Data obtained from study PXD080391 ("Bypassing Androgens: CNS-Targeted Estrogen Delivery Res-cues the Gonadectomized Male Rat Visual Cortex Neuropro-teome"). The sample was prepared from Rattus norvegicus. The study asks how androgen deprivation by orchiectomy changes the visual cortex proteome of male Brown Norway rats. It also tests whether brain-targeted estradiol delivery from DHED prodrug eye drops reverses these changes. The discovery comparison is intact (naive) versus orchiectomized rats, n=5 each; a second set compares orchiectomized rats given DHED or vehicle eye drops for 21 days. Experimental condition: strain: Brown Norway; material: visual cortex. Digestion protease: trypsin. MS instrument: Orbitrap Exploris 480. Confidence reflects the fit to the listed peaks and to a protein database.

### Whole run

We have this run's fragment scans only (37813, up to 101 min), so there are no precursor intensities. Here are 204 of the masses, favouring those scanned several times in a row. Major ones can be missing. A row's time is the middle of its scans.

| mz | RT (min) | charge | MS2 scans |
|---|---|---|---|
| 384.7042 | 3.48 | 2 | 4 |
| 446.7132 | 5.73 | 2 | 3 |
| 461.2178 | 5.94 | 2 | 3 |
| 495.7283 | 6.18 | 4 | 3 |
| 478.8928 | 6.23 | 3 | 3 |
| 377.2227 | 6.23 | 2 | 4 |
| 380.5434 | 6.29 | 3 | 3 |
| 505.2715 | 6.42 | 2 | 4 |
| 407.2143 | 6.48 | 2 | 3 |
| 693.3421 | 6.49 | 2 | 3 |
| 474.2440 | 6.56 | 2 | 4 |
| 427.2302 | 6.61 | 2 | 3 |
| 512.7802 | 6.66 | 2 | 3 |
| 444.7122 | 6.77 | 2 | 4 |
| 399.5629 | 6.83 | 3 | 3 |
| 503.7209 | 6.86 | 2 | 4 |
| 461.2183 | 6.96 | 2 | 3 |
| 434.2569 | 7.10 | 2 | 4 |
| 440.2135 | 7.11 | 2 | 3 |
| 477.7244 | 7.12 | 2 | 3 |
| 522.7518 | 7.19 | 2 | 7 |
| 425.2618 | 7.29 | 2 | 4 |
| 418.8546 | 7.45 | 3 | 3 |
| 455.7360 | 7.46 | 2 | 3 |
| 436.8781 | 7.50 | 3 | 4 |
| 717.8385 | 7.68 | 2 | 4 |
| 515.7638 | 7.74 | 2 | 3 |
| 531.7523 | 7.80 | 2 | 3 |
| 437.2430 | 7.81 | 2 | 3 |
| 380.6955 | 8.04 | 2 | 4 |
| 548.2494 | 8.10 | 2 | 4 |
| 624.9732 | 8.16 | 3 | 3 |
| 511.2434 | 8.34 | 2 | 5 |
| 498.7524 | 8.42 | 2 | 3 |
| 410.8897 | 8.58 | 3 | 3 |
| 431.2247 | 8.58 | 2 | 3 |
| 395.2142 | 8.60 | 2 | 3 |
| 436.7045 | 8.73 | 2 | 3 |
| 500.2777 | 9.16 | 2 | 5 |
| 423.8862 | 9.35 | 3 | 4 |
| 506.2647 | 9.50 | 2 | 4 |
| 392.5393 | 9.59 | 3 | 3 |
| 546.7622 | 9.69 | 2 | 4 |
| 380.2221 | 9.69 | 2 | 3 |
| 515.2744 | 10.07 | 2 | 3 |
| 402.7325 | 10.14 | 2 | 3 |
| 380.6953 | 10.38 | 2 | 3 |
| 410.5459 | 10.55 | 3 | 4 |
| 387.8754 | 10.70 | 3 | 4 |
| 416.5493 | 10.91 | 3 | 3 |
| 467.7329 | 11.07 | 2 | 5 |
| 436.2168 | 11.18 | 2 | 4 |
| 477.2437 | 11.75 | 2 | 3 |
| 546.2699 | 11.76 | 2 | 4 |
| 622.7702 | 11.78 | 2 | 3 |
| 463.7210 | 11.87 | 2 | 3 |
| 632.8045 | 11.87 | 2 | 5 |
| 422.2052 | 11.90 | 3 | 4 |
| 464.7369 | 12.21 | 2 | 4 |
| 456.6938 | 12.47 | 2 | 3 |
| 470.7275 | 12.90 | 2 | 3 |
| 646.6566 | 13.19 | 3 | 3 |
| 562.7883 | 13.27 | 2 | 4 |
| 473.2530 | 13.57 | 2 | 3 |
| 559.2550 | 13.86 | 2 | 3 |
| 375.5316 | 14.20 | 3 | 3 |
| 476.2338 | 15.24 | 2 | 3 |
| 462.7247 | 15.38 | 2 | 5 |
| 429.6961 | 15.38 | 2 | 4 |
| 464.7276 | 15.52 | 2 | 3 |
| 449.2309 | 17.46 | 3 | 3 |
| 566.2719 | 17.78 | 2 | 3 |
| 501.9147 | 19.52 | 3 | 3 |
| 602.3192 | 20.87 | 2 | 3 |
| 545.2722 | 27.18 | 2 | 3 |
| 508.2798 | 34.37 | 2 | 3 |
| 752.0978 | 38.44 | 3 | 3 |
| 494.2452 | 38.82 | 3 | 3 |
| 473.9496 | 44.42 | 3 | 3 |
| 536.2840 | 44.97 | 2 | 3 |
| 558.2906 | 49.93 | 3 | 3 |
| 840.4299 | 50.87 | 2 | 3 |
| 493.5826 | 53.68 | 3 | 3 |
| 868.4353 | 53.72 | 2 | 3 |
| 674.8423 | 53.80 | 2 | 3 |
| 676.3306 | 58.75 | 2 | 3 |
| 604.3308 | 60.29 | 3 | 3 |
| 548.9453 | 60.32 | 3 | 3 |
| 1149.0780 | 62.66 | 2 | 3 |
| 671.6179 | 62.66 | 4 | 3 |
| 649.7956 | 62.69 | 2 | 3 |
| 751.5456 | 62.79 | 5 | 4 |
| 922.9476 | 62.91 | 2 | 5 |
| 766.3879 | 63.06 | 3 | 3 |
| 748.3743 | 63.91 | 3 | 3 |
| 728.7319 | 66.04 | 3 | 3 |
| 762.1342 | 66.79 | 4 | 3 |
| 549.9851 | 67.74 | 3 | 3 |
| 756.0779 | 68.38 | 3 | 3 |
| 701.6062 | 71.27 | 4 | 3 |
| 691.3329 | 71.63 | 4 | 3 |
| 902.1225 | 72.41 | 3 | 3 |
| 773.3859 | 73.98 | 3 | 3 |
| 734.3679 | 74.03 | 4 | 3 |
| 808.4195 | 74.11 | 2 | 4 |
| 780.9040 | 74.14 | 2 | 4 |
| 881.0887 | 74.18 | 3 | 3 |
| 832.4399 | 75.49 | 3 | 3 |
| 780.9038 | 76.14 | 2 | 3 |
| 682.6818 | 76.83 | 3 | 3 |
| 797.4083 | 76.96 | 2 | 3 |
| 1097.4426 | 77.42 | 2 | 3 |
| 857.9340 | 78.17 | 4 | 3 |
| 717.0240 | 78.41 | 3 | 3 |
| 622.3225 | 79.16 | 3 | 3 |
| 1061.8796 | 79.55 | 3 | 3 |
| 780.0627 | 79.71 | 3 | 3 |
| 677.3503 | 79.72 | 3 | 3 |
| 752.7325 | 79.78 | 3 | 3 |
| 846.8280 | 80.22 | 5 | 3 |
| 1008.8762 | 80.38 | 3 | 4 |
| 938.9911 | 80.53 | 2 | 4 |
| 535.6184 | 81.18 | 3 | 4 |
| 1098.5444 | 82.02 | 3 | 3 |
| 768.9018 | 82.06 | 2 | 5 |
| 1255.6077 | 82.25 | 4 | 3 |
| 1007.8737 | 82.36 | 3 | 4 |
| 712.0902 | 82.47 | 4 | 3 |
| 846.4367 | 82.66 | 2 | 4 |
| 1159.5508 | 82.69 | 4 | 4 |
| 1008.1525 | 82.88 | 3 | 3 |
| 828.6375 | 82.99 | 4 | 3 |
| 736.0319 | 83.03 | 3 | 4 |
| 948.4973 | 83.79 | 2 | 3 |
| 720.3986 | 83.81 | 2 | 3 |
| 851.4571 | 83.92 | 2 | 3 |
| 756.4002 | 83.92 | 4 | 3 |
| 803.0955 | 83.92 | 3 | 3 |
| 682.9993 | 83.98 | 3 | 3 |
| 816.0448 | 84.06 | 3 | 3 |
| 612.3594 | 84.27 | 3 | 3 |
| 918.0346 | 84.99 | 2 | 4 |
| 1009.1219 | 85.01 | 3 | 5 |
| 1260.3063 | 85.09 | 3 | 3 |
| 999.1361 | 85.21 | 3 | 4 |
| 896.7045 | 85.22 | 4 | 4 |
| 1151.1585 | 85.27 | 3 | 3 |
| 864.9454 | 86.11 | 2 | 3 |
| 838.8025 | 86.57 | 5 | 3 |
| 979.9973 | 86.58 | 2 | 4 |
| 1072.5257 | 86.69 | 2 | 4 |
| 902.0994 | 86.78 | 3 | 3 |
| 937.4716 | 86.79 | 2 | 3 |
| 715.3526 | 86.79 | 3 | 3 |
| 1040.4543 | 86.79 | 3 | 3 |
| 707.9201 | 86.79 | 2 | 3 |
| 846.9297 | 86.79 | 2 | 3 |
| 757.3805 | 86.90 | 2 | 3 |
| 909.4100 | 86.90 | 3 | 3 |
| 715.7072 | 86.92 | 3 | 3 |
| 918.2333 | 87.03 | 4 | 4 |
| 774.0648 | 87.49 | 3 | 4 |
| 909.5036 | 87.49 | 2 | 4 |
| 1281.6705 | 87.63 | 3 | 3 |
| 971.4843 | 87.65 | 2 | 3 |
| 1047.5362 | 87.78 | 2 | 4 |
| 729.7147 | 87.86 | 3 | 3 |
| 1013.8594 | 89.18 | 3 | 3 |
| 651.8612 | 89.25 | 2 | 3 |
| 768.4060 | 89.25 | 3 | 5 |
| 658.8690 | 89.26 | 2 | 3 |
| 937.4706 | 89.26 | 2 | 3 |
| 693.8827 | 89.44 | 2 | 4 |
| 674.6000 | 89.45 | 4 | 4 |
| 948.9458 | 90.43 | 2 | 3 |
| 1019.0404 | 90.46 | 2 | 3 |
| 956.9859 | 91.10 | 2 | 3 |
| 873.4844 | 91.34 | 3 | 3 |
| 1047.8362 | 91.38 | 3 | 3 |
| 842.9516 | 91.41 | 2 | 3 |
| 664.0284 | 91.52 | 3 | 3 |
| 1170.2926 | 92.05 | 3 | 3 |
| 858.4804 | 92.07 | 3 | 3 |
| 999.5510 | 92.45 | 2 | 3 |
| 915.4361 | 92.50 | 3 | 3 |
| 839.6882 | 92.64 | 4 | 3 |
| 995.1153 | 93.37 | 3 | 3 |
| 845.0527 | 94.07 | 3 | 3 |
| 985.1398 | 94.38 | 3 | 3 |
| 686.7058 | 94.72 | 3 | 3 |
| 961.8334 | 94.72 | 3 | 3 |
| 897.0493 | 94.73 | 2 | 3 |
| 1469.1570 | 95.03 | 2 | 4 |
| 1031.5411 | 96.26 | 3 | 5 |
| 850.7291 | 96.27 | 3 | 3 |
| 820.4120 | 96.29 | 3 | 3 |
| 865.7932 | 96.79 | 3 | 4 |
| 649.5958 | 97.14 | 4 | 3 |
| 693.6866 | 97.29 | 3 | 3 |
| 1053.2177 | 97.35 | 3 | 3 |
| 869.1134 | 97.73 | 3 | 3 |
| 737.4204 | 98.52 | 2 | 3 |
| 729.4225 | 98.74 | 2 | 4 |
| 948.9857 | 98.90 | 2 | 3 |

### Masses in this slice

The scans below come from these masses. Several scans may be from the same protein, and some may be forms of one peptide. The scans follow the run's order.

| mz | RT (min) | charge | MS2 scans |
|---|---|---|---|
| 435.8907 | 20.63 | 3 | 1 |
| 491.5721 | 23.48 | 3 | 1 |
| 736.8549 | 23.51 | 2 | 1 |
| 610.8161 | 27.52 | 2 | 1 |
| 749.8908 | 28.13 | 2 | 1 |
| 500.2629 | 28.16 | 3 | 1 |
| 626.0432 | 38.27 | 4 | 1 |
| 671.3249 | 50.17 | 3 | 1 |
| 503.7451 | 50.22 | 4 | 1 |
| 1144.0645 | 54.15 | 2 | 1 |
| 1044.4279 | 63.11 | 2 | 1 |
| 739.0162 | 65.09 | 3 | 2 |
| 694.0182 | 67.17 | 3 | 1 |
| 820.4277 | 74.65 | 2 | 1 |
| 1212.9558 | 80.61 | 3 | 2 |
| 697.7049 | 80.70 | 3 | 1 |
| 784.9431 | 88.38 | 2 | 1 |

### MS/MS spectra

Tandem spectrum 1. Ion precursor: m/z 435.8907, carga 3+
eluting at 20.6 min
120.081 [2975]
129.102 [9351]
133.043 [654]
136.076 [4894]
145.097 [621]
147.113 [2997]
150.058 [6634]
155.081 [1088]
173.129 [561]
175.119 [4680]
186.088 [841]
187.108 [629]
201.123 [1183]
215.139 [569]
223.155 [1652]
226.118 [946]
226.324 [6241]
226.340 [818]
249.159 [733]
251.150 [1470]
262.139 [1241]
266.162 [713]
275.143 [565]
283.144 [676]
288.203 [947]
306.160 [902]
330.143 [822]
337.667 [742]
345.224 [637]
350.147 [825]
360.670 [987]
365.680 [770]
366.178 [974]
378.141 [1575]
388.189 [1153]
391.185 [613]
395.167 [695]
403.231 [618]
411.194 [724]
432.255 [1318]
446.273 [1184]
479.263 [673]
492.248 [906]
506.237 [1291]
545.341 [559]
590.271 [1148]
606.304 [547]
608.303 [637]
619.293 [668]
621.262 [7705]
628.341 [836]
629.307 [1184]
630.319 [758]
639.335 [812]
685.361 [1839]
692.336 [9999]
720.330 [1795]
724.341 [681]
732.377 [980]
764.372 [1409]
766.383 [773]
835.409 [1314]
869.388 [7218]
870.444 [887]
Sequences that fit:
- LNDKAASC(+57.02)TVAR (confidence 90%)
Source protein: 55 kDa erythrocyte membrane protein (Mpp1, Q6F6B2)
Matched peaks:
m/z 133.043: imm. C(cam)
m/z 175.119: y1
m/z 345.224: y3
m/z 446.273: y4
m/z 606.304: y5
m/z 764.372: y7
m/z 835.409: y8

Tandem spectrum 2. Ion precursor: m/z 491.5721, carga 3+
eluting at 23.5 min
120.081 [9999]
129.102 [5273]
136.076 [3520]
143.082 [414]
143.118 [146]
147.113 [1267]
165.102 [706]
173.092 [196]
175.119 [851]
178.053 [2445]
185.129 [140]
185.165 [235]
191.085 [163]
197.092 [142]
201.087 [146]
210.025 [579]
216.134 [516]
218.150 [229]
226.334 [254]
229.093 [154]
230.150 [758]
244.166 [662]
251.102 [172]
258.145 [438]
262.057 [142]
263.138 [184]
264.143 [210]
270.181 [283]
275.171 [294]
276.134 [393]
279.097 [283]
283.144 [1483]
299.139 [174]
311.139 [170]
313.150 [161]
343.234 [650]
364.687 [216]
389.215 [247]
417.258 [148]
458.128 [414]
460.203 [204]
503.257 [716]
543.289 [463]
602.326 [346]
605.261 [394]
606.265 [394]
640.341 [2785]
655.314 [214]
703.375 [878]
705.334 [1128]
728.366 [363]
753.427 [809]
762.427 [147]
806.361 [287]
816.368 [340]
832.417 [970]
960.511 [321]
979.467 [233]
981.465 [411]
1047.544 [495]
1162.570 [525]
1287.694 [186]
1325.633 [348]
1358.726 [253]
Sequences that fit:
- FYDSKETVNNQK (confidence 99%)
Source protein: Serine/threonine-protein kinase PAK 3 (Pak3, Q62829)
Matched peaks:
m/z 120.081: imm. F
m/z 129.102: y1-H2O
m/z 136.076: imm. Y
m/z 147.113: y1
m/z 216.134: int. SK
m/z 229.093: int. NN
m/z 251.102: int. YD-CO
m/z 258.145: y2-NH3
m/z 275.171: y2
m/z 279.097: int. YD
m/z 283.144: a2
m/z 311.139: b2
m/z 389.215: y3
m/z 460.203: int. DSKE
m/z 503.257: y4
m/z 602.326: y5
m/z 703.375: y6
m/z 832.417: y7
m/z 960.511: y8
m/z 1047.544: y9
m/z 1162.570: y10
m/z 1325.633: y11
Probably co-isolated: TKLPPGVDR (2+), giving y1 175.119, b2 230.150, b3 343.234, y5 543.289, y6 640.341, y7 753.427

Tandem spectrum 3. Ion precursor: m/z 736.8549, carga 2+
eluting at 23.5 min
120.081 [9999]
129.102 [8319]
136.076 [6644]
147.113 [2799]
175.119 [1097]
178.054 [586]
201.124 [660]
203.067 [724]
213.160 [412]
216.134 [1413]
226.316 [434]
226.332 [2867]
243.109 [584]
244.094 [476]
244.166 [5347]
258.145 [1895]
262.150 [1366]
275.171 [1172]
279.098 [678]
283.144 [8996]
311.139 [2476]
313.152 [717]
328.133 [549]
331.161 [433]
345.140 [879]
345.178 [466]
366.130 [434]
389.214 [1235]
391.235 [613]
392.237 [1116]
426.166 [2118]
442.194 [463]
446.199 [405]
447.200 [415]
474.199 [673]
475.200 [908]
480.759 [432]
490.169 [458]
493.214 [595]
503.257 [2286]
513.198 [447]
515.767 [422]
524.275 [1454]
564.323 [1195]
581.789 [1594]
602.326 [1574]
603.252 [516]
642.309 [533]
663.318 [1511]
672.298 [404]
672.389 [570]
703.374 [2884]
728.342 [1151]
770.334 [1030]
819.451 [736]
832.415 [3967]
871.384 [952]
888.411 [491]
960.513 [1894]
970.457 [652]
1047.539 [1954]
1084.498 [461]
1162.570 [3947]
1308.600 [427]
The same neutral mass as scan 2, in a different charge state and at about the same time. Recurring here: scan 2's y3, y4, y5, y6, y7, y8, y9 and y10.
Sequences that fit:
- FYDSKETVNNQK (confidence 99%)
Source protein: Serine/threonine-protein kinase PAK 3 (Pak3, Q62829)
Matched peaks:
m/z 120.081: imm. F
m/z 129.102: y1-H2O
m/z 136.076: imm. Y
m/z 147.113: y1
m/z 201.124: int. TV
m/z 203.067: int. DS
m/z 216.134: int. SK
m/z 243.109: int. NQ
m/z 258.145: y2-NH3
m/z 275.171: y2
m/z 279.098: int. YD
m/z 283.144: a2
m/z 311.139: b2
m/z 313.152: int. DSK-H2O
m/z 331.161: int. DSK
m/z 345.178: int. SKE
m/z 366.130: int. YDS
m/z 389.214: y3
m/z 426.166: b3
m/z 480.759: y8++
m/z 503.257: y4
m/z 513.198: b4
m/z 515.767: y9-NH3++
m/z 524.275: y9++
m/z 581.789: y10++
m/z 602.326: y5
m/z 663.318: y11++
m/z 703.374: y6
m/z 728.342: p-NH3++
m/z 770.334: b6
m/z 832.415: y7
m/z 871.384: b7
m/z 960.513: y8
m/z 970.457: b8
m/z 1047.539: y9
m/z 1084.498: b9
m/z 1162.570: y10

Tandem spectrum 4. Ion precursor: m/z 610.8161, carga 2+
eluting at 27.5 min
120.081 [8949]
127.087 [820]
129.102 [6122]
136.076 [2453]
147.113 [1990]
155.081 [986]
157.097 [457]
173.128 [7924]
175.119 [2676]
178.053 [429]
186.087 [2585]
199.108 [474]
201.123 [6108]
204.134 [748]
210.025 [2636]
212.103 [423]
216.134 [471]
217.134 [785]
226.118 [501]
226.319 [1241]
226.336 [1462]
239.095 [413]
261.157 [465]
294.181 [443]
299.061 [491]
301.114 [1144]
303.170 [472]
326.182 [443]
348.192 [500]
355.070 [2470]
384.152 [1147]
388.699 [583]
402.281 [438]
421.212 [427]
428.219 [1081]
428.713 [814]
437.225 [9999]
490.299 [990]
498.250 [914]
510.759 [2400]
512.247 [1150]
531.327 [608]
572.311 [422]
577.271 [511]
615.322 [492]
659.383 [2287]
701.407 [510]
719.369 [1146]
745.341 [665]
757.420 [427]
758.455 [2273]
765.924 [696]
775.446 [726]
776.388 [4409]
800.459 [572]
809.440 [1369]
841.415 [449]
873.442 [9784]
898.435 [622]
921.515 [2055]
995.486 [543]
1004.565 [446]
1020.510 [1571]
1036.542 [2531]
Sequences that fit:
- SIFPGGGDKTNK (confidence 99%)
Source protein: Serine/threonine-protein kinase PAK 3 (Pak3, Q62829)
Matched peaks:
m/z 120.081: imm. F
m/z 127.087: int. PG-CO
m/z 129.102: y1-H2O
m/z 147.113: y1
m/z 155.081: int. PG
m/z 173.128: a2
m/z 201.123: b2
m/z 212.103: int. PGG
m/z 261.157: y2
m/z 348.192: b3
m/z 384.152: int. PGGGD
m/z 388.699: y8++
m/z 421.212: b9-H2O++
m/z 428.219: y9-H2O++
m/z 428.713: y9-NH3++
m/z 437.225: y9++
m/z 490.299: y4
m/z 510.759: y10++
m/z 512.247: int. PGGGDK
m/z 719.369: y7
m/z 776.388: y8
m/z 841.415: b9-H2O
m/z 873.442: y9
m/z 1020.510: y10

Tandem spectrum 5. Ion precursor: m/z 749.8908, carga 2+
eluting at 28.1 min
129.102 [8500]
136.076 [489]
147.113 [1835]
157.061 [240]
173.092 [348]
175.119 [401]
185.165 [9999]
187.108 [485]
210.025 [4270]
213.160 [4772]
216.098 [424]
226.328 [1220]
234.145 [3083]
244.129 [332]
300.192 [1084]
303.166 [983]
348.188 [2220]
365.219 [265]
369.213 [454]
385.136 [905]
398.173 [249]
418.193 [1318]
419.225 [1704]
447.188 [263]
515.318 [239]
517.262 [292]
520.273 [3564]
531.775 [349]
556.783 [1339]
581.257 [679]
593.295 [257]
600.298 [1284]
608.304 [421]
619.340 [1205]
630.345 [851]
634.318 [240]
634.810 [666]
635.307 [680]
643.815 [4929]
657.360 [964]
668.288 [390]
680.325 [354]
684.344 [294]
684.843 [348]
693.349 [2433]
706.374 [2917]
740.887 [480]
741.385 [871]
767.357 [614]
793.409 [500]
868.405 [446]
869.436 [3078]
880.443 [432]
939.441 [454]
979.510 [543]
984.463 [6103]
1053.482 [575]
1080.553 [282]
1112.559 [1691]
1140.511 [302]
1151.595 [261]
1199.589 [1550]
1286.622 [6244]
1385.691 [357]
Sequences that fit:
- IVSSKDYSVTANSK (confidence 99%)
Source protein: L-lactate dehydrogenase A chain (Ldha, P04642)
Matched peaks:
m/z 129.102: y1-H2O
m/z 136.076: imm. Y
m/z 147.113: y1
m/z 173.092: int. TA
m/z 185.165: a2
m/z 187.108: int. VS
m/z 213.160: b2
m/z 234.145: y2
m/z 244.129: int. KD
m/z 300.192: b3
m/z 303.166: int. SSK
m/z 348.188: y3
m/z 369.213: b4-H2O
m/z 418.193: int. SSKD
m/z 419.225: y4
m/z 515.318: b5
m/z 520.273: y5
m/z 531.775: b10-H2O++
m/z 556.783: y10++
m/z 600.298: y11++
m/z 619.340: y6
m/z 630.345: b6
m/z 634.810: y12-H2O++
m/z 635.307: y12-NH3++
m/z 643.815: y12++
m/z 684.344: y13-H2O++
m/z 684.843: y13-H2O++ iso1
m/z 693.349: y13++
m/z 706.374: y7
m/z 740.887: p-H2O++
m/z 741.385: p-NH3++
m/z 793.409: b7
m/z 869.436: y8
m/z 880.443: b8
m/z 979.510: b9
m/z 984.463: y9
m/z 1080.553: b10
m/z 1112.559: y10
m/z 1151.595: b11
m/z 1199.589: y11
m/z 1286.622: y12
m/z 1385.691: y13

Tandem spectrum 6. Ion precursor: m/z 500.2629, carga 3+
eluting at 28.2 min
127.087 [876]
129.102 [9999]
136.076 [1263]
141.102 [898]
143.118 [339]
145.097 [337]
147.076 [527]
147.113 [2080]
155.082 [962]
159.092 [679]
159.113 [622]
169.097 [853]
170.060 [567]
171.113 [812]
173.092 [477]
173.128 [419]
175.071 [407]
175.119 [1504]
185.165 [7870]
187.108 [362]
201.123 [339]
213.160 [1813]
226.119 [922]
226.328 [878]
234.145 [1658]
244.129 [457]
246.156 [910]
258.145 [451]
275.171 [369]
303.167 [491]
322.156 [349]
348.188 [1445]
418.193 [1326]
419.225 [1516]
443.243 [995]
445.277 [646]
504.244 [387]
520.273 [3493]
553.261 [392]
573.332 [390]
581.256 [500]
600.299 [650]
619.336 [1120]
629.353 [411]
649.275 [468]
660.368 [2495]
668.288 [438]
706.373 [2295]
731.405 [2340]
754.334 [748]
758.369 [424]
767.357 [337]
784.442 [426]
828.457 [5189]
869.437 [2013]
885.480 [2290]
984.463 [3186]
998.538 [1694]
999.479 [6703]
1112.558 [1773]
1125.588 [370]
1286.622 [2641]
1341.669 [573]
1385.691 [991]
The same neutral mass as scan 5, in a different charge state and at about the same time. Recurring here: that scan's y6, y7, y8, y9, y10, y11++, y12 and y13.
Sequences that fit:
- IVSSKDYSVTANSK (confidence 99%)
Source protein: L-lactate dehydrogenase A chain (Ldha, P04642)
Matched peaks:
m/z 129.102: y1-H2O
m/z 136.076: imm. Y
m/z 147.113: y1
m/z 185.165: a2
m/z 213.160: b2
m/z 234.145: y2
m/z 303.167: int. SSK
m/z 348.188: y3
m/z 418.193: int. SSKD
m/z 419.225: y4
m/z 520.273: y5
m/z 600.299: y11++
m/z 619.336: y6
m/z 706.373: y7
m/z 869.437: y8
m/z 984.463: y9
m/z 1112.558: y10
m/z 1286.622: y12
m/z 1385.691: y13
Probably co-isolated: IGPASQGLQK (2+), giving b2 171.113, y2 275.171, y4 445.277, y5 573.332, y6 660.368, y7 731.405, y8 828.457, y9 885.480

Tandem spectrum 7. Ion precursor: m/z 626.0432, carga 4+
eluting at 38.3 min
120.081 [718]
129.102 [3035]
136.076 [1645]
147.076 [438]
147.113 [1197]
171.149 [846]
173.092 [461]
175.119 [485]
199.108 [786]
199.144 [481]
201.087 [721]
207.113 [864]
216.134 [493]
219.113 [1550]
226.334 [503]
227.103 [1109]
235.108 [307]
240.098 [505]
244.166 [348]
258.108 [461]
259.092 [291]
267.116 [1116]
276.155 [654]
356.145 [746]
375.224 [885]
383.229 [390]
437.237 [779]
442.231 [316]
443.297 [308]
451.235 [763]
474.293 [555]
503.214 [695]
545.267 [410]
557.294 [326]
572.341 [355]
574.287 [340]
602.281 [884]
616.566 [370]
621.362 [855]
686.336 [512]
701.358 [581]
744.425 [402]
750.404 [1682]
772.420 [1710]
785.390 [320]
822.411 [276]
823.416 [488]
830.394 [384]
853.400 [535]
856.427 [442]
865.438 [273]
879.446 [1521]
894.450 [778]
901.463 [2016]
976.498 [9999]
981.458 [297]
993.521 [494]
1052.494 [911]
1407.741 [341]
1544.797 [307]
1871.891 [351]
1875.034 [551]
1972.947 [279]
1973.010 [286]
Sequences that fit:
- YMSFTSGDKSAHGYIAAHQSNTK (confidence 60%)
Source protein: Serine/threonine-protein kinase PAK 3 (Pak3, Q62829), if the peptide is right
Matched peaks:
m/z 120.081: imm. F
m/z 129.102: y1-H2O
m/z 136.076: imm. Y
m/z 147.113: y1
m/z 173.092: y3-NH3++
m/z 267.116: a2
m/z 785.390: y7
m/z 856.427: y8
m/z 1871.891: y18
m/z 1972.947: y19

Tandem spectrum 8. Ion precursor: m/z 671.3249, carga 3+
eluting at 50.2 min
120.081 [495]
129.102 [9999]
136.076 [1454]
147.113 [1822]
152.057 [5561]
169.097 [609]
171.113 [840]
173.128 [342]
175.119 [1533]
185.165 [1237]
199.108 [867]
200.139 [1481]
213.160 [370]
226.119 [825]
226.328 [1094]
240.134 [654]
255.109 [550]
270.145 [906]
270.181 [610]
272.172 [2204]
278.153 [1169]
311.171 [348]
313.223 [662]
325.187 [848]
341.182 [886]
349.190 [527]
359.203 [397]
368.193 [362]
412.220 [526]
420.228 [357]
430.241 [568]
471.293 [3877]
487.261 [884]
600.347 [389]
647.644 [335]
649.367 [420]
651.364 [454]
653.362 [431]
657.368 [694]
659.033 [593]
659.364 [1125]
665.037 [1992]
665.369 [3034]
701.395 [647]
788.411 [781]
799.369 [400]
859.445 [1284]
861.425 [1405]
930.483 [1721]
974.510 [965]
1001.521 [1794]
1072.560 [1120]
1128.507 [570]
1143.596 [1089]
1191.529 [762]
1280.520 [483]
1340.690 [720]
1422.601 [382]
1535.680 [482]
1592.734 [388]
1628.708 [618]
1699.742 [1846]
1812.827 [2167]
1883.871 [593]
Sequences that fit:
- AKLAEQAERYDDMAAAMK (confidence 90%)
Source protein: 14-3-3 protein beta/alpha (Ywhab, P35213)
Matched peaks:
m/z 129.102: y1-H2O
m/z 136.076: imm. Y
m/z 147.113: y1
m/z 200.139: b2
m/z 278.153: y2
m/z 313.223: b3
m/z 349.190: y3
m/z 412.220: b8-H2O++
m/z 420.228: y4
m/z 647.644: y17+++
m/z 1592.734: b14
m/z 1628.708: y14
m/z 1699.742: y15
m/z 1812.827: y16

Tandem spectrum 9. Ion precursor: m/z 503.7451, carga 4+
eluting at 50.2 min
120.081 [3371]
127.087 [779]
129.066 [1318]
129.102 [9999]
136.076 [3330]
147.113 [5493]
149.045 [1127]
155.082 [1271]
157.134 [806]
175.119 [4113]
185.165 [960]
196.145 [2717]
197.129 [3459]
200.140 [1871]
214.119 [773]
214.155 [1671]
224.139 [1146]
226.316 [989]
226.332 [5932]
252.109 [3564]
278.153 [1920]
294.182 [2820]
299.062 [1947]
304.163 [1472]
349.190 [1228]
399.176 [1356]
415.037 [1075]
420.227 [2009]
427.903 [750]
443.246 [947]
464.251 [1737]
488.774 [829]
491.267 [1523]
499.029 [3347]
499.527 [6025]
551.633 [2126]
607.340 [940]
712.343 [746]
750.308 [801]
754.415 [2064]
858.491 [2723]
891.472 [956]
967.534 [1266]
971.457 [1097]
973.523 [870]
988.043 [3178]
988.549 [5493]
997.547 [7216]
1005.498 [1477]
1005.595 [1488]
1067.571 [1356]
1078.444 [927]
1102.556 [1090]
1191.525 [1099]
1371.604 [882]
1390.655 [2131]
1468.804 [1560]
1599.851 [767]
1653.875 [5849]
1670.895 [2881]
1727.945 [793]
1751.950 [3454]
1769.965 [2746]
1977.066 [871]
The same neutral mass as scan 8, at another charge and at about the same time. The peaks in common include that scan's b2, y1, y2, y3 and y4.
Sequences that fit:
- AKLAEQAERYDDMAAAMK (confidence 99%)
Source protein: 14-3-3 protein beta/alpha (Ywhab, P35213)
Matched peaks:
m/z 129.102: y1-H2O
m/z 136.076: imm. Y
m/z 147.113: y1
m/z 200.140: b2
m/z 278.153: y2
m/z 349.190: y3
m/z 420.227: y4
m/z 491.267: y5
m/z 997.547: b9
m/z 1371.604: y12
m/z 1390.655: b12

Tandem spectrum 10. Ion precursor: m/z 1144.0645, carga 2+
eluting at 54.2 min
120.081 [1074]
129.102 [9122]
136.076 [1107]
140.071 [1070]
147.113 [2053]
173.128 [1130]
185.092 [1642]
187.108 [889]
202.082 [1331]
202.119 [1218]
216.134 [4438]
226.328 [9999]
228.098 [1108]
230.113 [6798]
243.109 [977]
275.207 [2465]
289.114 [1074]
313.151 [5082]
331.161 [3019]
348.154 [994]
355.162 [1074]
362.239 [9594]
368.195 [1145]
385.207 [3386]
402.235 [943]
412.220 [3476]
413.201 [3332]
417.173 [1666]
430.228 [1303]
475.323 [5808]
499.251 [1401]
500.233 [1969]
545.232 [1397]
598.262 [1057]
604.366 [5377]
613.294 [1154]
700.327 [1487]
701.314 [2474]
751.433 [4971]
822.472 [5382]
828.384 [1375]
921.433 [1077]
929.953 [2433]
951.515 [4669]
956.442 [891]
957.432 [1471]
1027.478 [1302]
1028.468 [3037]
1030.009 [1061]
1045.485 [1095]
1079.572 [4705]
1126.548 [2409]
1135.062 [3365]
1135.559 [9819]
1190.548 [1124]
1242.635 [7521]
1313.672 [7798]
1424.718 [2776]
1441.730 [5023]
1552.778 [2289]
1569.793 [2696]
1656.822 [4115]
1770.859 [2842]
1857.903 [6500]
Sequences that fit:
- QTTVSNSQQAYQEAFEISKK (confidence 99%)
Source protein: 14-3-3 protein beta/alpha (Ywhab, P35213)
Matched peaks:
m/z 120.081: imm. F
m/z 129.102: y1-H2O
m/z 136.076: imm. Y
m/z 147.113: y1
m/z 187.108: int. VS
m/z 202.082: int. SN
m/z 202.119: a2
m/z 216.134: int. SK
m/z 230.113: b2
m/z 275.207: y2
m/z 289.114: int. SNS
m/z 313.151: b3-H2O
m/z 331.161: b3
m/z 348.154: int. EAF
m/z 362.239: y3
m/z 402.235: a4
m/z 412.220: b4-H2O
m/z 413.201: b4-NH3
m/z 417.173: int. SNSQ
m/z 430.228: b4
m/z 475.323: y4
m/z 499.251: b5-H2O
m/z 500.233: b5-NH3
m/z 604.366: y5
m/z 613.294: b6-H2O
m/z 700.327: b7-H2O
m/z 701.314: b7-NH3
m/z 751.433: y6
m/z 822.472: y7
m/z 828.384: b8-H2O
m/z 951.515: y8
m/z 956.442: b9-H2O
m/z 957.432: b9-NH3
m/z 1027.478: b10-H2O
m/z 1028.468: b10-NH3
m/z 1045.485: b10
m/z 1079.572: y9
m/z 1135.062: p-H2O++
m/z 1135.559: p-NH3++
m/z 1190.548: b11-H2O
m/z 1242.635: y10
m/z 1313.672: y11
m/z 1441.730: y12
m/z 1569.793: y13
m/z 1656.822: y14
m/z 1770.859: y15
m/z 1857.903: y16

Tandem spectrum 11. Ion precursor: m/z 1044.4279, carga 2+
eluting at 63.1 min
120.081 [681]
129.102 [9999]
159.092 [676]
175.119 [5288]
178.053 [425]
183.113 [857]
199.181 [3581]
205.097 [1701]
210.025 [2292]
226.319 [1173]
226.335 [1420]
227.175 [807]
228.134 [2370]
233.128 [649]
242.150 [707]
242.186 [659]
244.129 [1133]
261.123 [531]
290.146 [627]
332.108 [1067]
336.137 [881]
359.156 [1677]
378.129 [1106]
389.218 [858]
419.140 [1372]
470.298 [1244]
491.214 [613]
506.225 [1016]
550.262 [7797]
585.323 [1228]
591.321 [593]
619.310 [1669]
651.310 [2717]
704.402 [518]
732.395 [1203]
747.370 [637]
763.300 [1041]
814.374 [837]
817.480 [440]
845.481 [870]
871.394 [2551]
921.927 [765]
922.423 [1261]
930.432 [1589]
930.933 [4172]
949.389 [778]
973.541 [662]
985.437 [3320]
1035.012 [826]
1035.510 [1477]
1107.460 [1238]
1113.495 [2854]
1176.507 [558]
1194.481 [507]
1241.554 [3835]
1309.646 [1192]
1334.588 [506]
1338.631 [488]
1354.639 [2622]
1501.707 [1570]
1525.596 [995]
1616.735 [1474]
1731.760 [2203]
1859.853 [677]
Sequences that fit:
- LNPYKNDDTDSASTDDMW (confidence 90%)
Source protein: Protein phosphatase 1A (Ppm1a, P20650)
Matched peaks:
m/z 159.092: imm. W
m/z 205.097: y1
m/z 228.134: b2
m/z 336.137: y2
m/z 1176.507: b10
m/z 1334.588: b12
Probably co-isolated: LIKDDFLQQNGYTPYDR (2+), giving y1 175.119, b2 227.175, y2 290.146, b4 470.298, y4 550.262, b5 585.323, y5 651.310, b6 732.395, y6 814.374, b7 845.481, y7 871.394, b8 973.541, y8 985.437, y9 1113.495, y10 1241.554, y11 1354.639, y12 1501.707, y13 1616.735, y14 1731.760, y15 1859.853

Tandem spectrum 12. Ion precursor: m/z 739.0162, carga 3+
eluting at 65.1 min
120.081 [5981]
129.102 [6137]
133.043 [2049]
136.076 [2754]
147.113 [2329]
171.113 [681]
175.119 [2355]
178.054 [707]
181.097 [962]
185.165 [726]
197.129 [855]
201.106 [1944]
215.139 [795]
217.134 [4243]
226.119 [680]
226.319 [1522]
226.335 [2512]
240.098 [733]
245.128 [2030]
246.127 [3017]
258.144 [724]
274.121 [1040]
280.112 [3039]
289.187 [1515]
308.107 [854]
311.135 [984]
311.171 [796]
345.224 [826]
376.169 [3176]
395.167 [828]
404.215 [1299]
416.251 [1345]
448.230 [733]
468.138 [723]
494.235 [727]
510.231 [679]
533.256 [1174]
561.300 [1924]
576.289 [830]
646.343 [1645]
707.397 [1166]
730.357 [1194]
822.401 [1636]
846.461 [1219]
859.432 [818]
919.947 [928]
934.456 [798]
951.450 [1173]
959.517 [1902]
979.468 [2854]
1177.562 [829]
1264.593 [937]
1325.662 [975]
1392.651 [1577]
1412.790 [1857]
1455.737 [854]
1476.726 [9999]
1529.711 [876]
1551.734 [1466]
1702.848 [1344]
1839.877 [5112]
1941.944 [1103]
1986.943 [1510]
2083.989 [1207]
Sequences that fit: no reliable match

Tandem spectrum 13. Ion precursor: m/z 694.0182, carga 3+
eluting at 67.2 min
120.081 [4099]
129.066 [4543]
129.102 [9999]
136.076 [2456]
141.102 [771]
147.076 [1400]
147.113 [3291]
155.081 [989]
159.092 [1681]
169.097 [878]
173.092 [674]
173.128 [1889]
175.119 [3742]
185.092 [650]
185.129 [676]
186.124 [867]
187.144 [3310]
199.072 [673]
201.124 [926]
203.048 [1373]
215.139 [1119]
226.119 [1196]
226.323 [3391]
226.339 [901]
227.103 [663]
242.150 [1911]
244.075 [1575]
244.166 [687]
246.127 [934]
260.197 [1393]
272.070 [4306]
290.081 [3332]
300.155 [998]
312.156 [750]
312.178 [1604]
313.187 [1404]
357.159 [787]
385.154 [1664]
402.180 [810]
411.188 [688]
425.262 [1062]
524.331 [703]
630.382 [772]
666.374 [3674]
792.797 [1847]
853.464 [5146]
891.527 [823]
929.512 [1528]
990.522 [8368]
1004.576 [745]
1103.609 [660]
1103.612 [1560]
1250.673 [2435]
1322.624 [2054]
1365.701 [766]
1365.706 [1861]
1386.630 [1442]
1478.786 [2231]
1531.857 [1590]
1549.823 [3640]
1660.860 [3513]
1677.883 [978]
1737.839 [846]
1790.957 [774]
Sequences that fit:
- EC(+57.02)LQALDFLHSNQVIHR (confidence 99%)
Source protein: Serine/threonine-protein kinase PAK 3 (Pak3, Q62829)
Matched peaks:
m/z 120.081: imm. F
m/z 175.119: y1
m/z 272.070: b2-H2O
m/z 290.081: b2
m/z 300.155: int. ALD
m/z 312.178: y2
m/z 313.187: int. LQA
m/z 385.154: b3-H2O
m/z 402.180: int. C(+57.02)LQ
m/z 425.262: y3
m/z 524.331: y4
m/z 853.464: y7
m/z 990.522: y8
m/z 1103.609: y9
m/z 1250.673: y10
m/z 1365.701: y11
m/z 1478.786: y12
m/z 1549.823: y13
m/z 1660.860: y14-NH3
m/z 1677.883: y14
m/z 1790.957: y15

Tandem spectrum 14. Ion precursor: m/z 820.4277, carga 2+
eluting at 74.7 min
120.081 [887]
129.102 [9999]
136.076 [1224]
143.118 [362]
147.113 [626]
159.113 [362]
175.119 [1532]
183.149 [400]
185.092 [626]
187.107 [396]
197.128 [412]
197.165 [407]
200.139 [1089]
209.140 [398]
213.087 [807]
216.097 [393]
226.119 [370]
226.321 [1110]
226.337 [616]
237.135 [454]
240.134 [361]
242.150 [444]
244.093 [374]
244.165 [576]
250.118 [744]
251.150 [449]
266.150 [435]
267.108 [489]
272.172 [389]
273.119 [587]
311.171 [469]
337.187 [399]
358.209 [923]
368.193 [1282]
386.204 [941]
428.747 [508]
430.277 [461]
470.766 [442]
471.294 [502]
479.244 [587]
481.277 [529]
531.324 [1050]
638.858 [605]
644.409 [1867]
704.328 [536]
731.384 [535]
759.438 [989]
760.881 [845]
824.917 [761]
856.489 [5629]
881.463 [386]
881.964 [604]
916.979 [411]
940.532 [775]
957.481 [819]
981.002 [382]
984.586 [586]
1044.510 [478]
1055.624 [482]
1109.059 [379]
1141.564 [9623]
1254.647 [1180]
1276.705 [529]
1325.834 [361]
Sequences that fit:
- GSAGLLPSPELQEWR (confidence 99%)
Source protein: 55 kDa erythrocyte membrane protein (Mpp1, Q6F6B2)
Matched peaks:
m/z 175.119: y1
m/z 216.097: b3
m/z 242.150: int. AGL
m/z 273.119: b4
m/z 358.209: a5
m/z 368.193: b5-H2O
m/z 386.204: b5
m/z 479.244: y7++
m/z 481.277: b6-H2O
m/z 731.384: y5
m/z 957.481: y7
m/z 1044.510: y8
m/z 1141.564: y9
m/z 1254.647: y10

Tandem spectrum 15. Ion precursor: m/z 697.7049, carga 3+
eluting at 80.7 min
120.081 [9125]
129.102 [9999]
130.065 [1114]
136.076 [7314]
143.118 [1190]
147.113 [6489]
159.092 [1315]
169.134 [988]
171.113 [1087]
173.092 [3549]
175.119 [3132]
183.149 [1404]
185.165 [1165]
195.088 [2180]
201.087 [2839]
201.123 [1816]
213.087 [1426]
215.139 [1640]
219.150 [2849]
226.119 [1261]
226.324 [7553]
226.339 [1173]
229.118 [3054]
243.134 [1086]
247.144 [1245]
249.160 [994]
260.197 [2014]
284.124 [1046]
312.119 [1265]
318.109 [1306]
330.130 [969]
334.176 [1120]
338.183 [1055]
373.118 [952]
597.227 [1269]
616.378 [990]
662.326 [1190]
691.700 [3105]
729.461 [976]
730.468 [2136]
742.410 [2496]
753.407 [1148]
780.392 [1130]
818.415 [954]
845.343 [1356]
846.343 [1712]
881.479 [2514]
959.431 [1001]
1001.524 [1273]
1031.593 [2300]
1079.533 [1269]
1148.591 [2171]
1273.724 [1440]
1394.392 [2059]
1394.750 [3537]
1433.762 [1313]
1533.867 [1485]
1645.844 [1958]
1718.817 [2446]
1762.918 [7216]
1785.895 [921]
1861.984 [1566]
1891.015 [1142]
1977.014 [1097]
Sequences that fit:
- EAELDKYLENRVEEIIK (confidence 90%)
Source protein: Protein phosphatase 1A (Ppm1a, P20650)
Matched peaks:
m/z 129.102: y1-H2O
m/z 136.076: imm. Y
m/z 147.113: y1
m/z 173.092: a2
m/z 201.087: b2
m/z 260.197: y2
m/z 312.119: b3-H2O
m/z 330.130: b3
m/z 691.700: p-H2O+++
m/z 1533.867: y12
m/z 1718.817: b14
m/z 1891.015: y15

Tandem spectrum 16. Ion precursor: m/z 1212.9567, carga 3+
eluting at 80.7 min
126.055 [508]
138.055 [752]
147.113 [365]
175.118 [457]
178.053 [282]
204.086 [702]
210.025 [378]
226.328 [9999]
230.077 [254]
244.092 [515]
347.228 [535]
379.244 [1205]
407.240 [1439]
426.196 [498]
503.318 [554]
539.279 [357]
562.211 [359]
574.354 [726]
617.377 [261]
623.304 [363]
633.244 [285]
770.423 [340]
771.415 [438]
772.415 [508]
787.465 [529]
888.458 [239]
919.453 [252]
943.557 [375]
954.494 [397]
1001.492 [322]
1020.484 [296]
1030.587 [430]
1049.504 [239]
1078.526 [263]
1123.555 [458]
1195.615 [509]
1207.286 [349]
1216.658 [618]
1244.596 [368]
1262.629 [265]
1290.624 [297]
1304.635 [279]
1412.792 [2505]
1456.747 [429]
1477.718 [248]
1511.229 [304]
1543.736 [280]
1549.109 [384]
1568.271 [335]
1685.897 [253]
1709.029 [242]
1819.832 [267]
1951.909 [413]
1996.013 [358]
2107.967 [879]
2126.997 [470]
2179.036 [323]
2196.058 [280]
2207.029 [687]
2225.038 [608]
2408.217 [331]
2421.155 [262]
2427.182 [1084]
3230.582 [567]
Sequences that fit:
- LGVHPLSC(+57.02)HGWVLGEHGDSSVPVWSGVNVAGVSLK (confidence 90%)
Source protein: L-lactate dehydrogenase A chain (Ldha, P04642)
Matched peaks:
m/z 147.113: y1
m/z 347.228: y3
m/z 379.244: a4
m/z 407.240: b4
m/z 503.318: y5
m/z 574.354: y6
m/z 617.377: b6
m/z 787.465: y8
m/z 943.557: y10
m/z 1001.492: b9
m/z 1030.587: y11
m/z 1207.286: p-NH3+++
m/z 1216.658: y12
m/z 1244.596: b11
m/z 1412.792: y14
m/z 1456.747: b13
m/z 1685.897: y17
m/z 1951.909: b18
m/z 2107.967: b20-H2O
m/z 2207.029: b21-H2O
m/z 2225.038: b21
m/z 2421.155: b23
m/z 3230.582: y31

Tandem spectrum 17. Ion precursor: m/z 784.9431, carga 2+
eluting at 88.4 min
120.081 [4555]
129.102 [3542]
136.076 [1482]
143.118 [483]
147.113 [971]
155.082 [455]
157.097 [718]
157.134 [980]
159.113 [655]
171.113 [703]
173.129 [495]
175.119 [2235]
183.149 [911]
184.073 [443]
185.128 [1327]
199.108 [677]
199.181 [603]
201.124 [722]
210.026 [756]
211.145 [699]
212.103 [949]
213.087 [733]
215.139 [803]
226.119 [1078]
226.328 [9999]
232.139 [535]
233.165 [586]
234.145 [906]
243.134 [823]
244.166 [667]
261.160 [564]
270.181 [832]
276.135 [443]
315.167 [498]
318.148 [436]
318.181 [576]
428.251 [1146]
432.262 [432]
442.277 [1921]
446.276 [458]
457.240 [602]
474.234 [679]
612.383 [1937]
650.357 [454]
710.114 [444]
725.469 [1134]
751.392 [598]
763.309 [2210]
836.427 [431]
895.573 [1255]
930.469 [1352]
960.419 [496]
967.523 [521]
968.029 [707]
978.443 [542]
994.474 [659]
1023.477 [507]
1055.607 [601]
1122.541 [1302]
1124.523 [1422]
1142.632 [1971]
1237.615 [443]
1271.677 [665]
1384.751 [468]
Sequences that fit:
- ALLESC(+57.02)GLLGLPLGR (confidence 99%)
Source protein: IQ motif and SEC7 domain-containing protein 3 (Iqsec3, Q76M68)
Matched peaks:
m/z 157.134: a2
m/z 175.119: y1
m/z 185.128: b2
m/z 232.139: y2
m/z 442.277: y4
m/z 612.383: y6
m/z 725.469: y7
m/z 895.573: y9
m/z 1055.607: y10
m/z 1142.632: y11
m/z 1271.677: y12
m/z 1384.751: y13
Probably co-isolated: LGFQGAQDLANMFR (2+), giving b2 171.113, b3 318.181, y6 751.392, b9 930.469, y8 994.474, y10 1122.541

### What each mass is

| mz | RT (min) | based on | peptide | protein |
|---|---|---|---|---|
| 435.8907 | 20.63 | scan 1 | LNDKAASC(+57.02)TVAR | Mpp1 |
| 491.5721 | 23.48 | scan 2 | FYDSKETVNNQK | Pak3 |
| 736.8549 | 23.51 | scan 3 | FYDSKETVNNQK | Pak3 |
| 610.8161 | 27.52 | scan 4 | SIFPGGGDKTNK | Pak3 |
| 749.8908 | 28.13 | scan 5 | IVSSKDYSVTANSK | Ldha |
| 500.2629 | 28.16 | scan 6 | IVSSKDYSVTANSK | Ldha |
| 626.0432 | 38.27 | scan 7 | YMSFTSGDKSAHGYIAAHQSNTK (uncertain) | Pak3, if the peptide is right |
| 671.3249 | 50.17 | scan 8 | AKLAEQAERYDDMAAAMK | Ywhab |
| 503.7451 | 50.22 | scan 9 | AKLAEQAERYDDMAAAMK | Ywhab |
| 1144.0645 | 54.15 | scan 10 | QTTVSNSQQAYQEAFEISKK | Ywhab |
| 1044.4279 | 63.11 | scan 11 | LNPYKNDDTDSASTDDMW | Ppm1a |
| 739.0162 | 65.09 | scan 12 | unlabelled | - |
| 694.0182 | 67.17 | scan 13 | EC(+57.02)LQALDFLHSNQVIHR | Pak3 |
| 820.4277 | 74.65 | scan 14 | GSAGLLPSPELQEWR | Mpp1 |
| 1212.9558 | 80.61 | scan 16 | LGVHPLSC(+57.02)HGWVLGEHGDSSVPVWSGVNVAGVSLK | Ldha |
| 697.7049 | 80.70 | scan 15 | EAELDKYLENRVEEIIK | Ppm1a |
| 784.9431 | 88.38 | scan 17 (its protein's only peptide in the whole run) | ALLESC(+57.02)GLLGLPLGR | Iqsec3 (rests on one peptide) |

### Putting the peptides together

- Scans 1 and 14: 2 peptides of 55 kDa erythrocyte membrane protein (Mpp1, Q6F6B2). These scans cover residues 88-99 and 214-228 of its 467 residues.
- Scans 2, 3, 4 and 13: 3 peptides of Serine/threonine-protein kinase PAK 3 (Pak3, Q62829). These scans cover residues 50-61, 125-136 and 370-386 of its 544 residues. Scan 7 may belong here too.
- Scans 5, 6 and 16: 2 peptides of L-lactate dehydrogenase A chain (Ldha, P04642). These scans cover residues 77-90 and 178-212 of its 332 residues.
- Scans 8, 9 and 10: 2 peptides of 14-3-3 protein beta/alpha (Ywhab, P35213). These scans cover residues 12-29 and 141-160 of its 246 residues.
- Scans 11 and 15: 2 peptides of Protein phosphatase 1A (Ppm1a, P20650). These scans cover residues 305-321 and 365-382 of its 382 residues.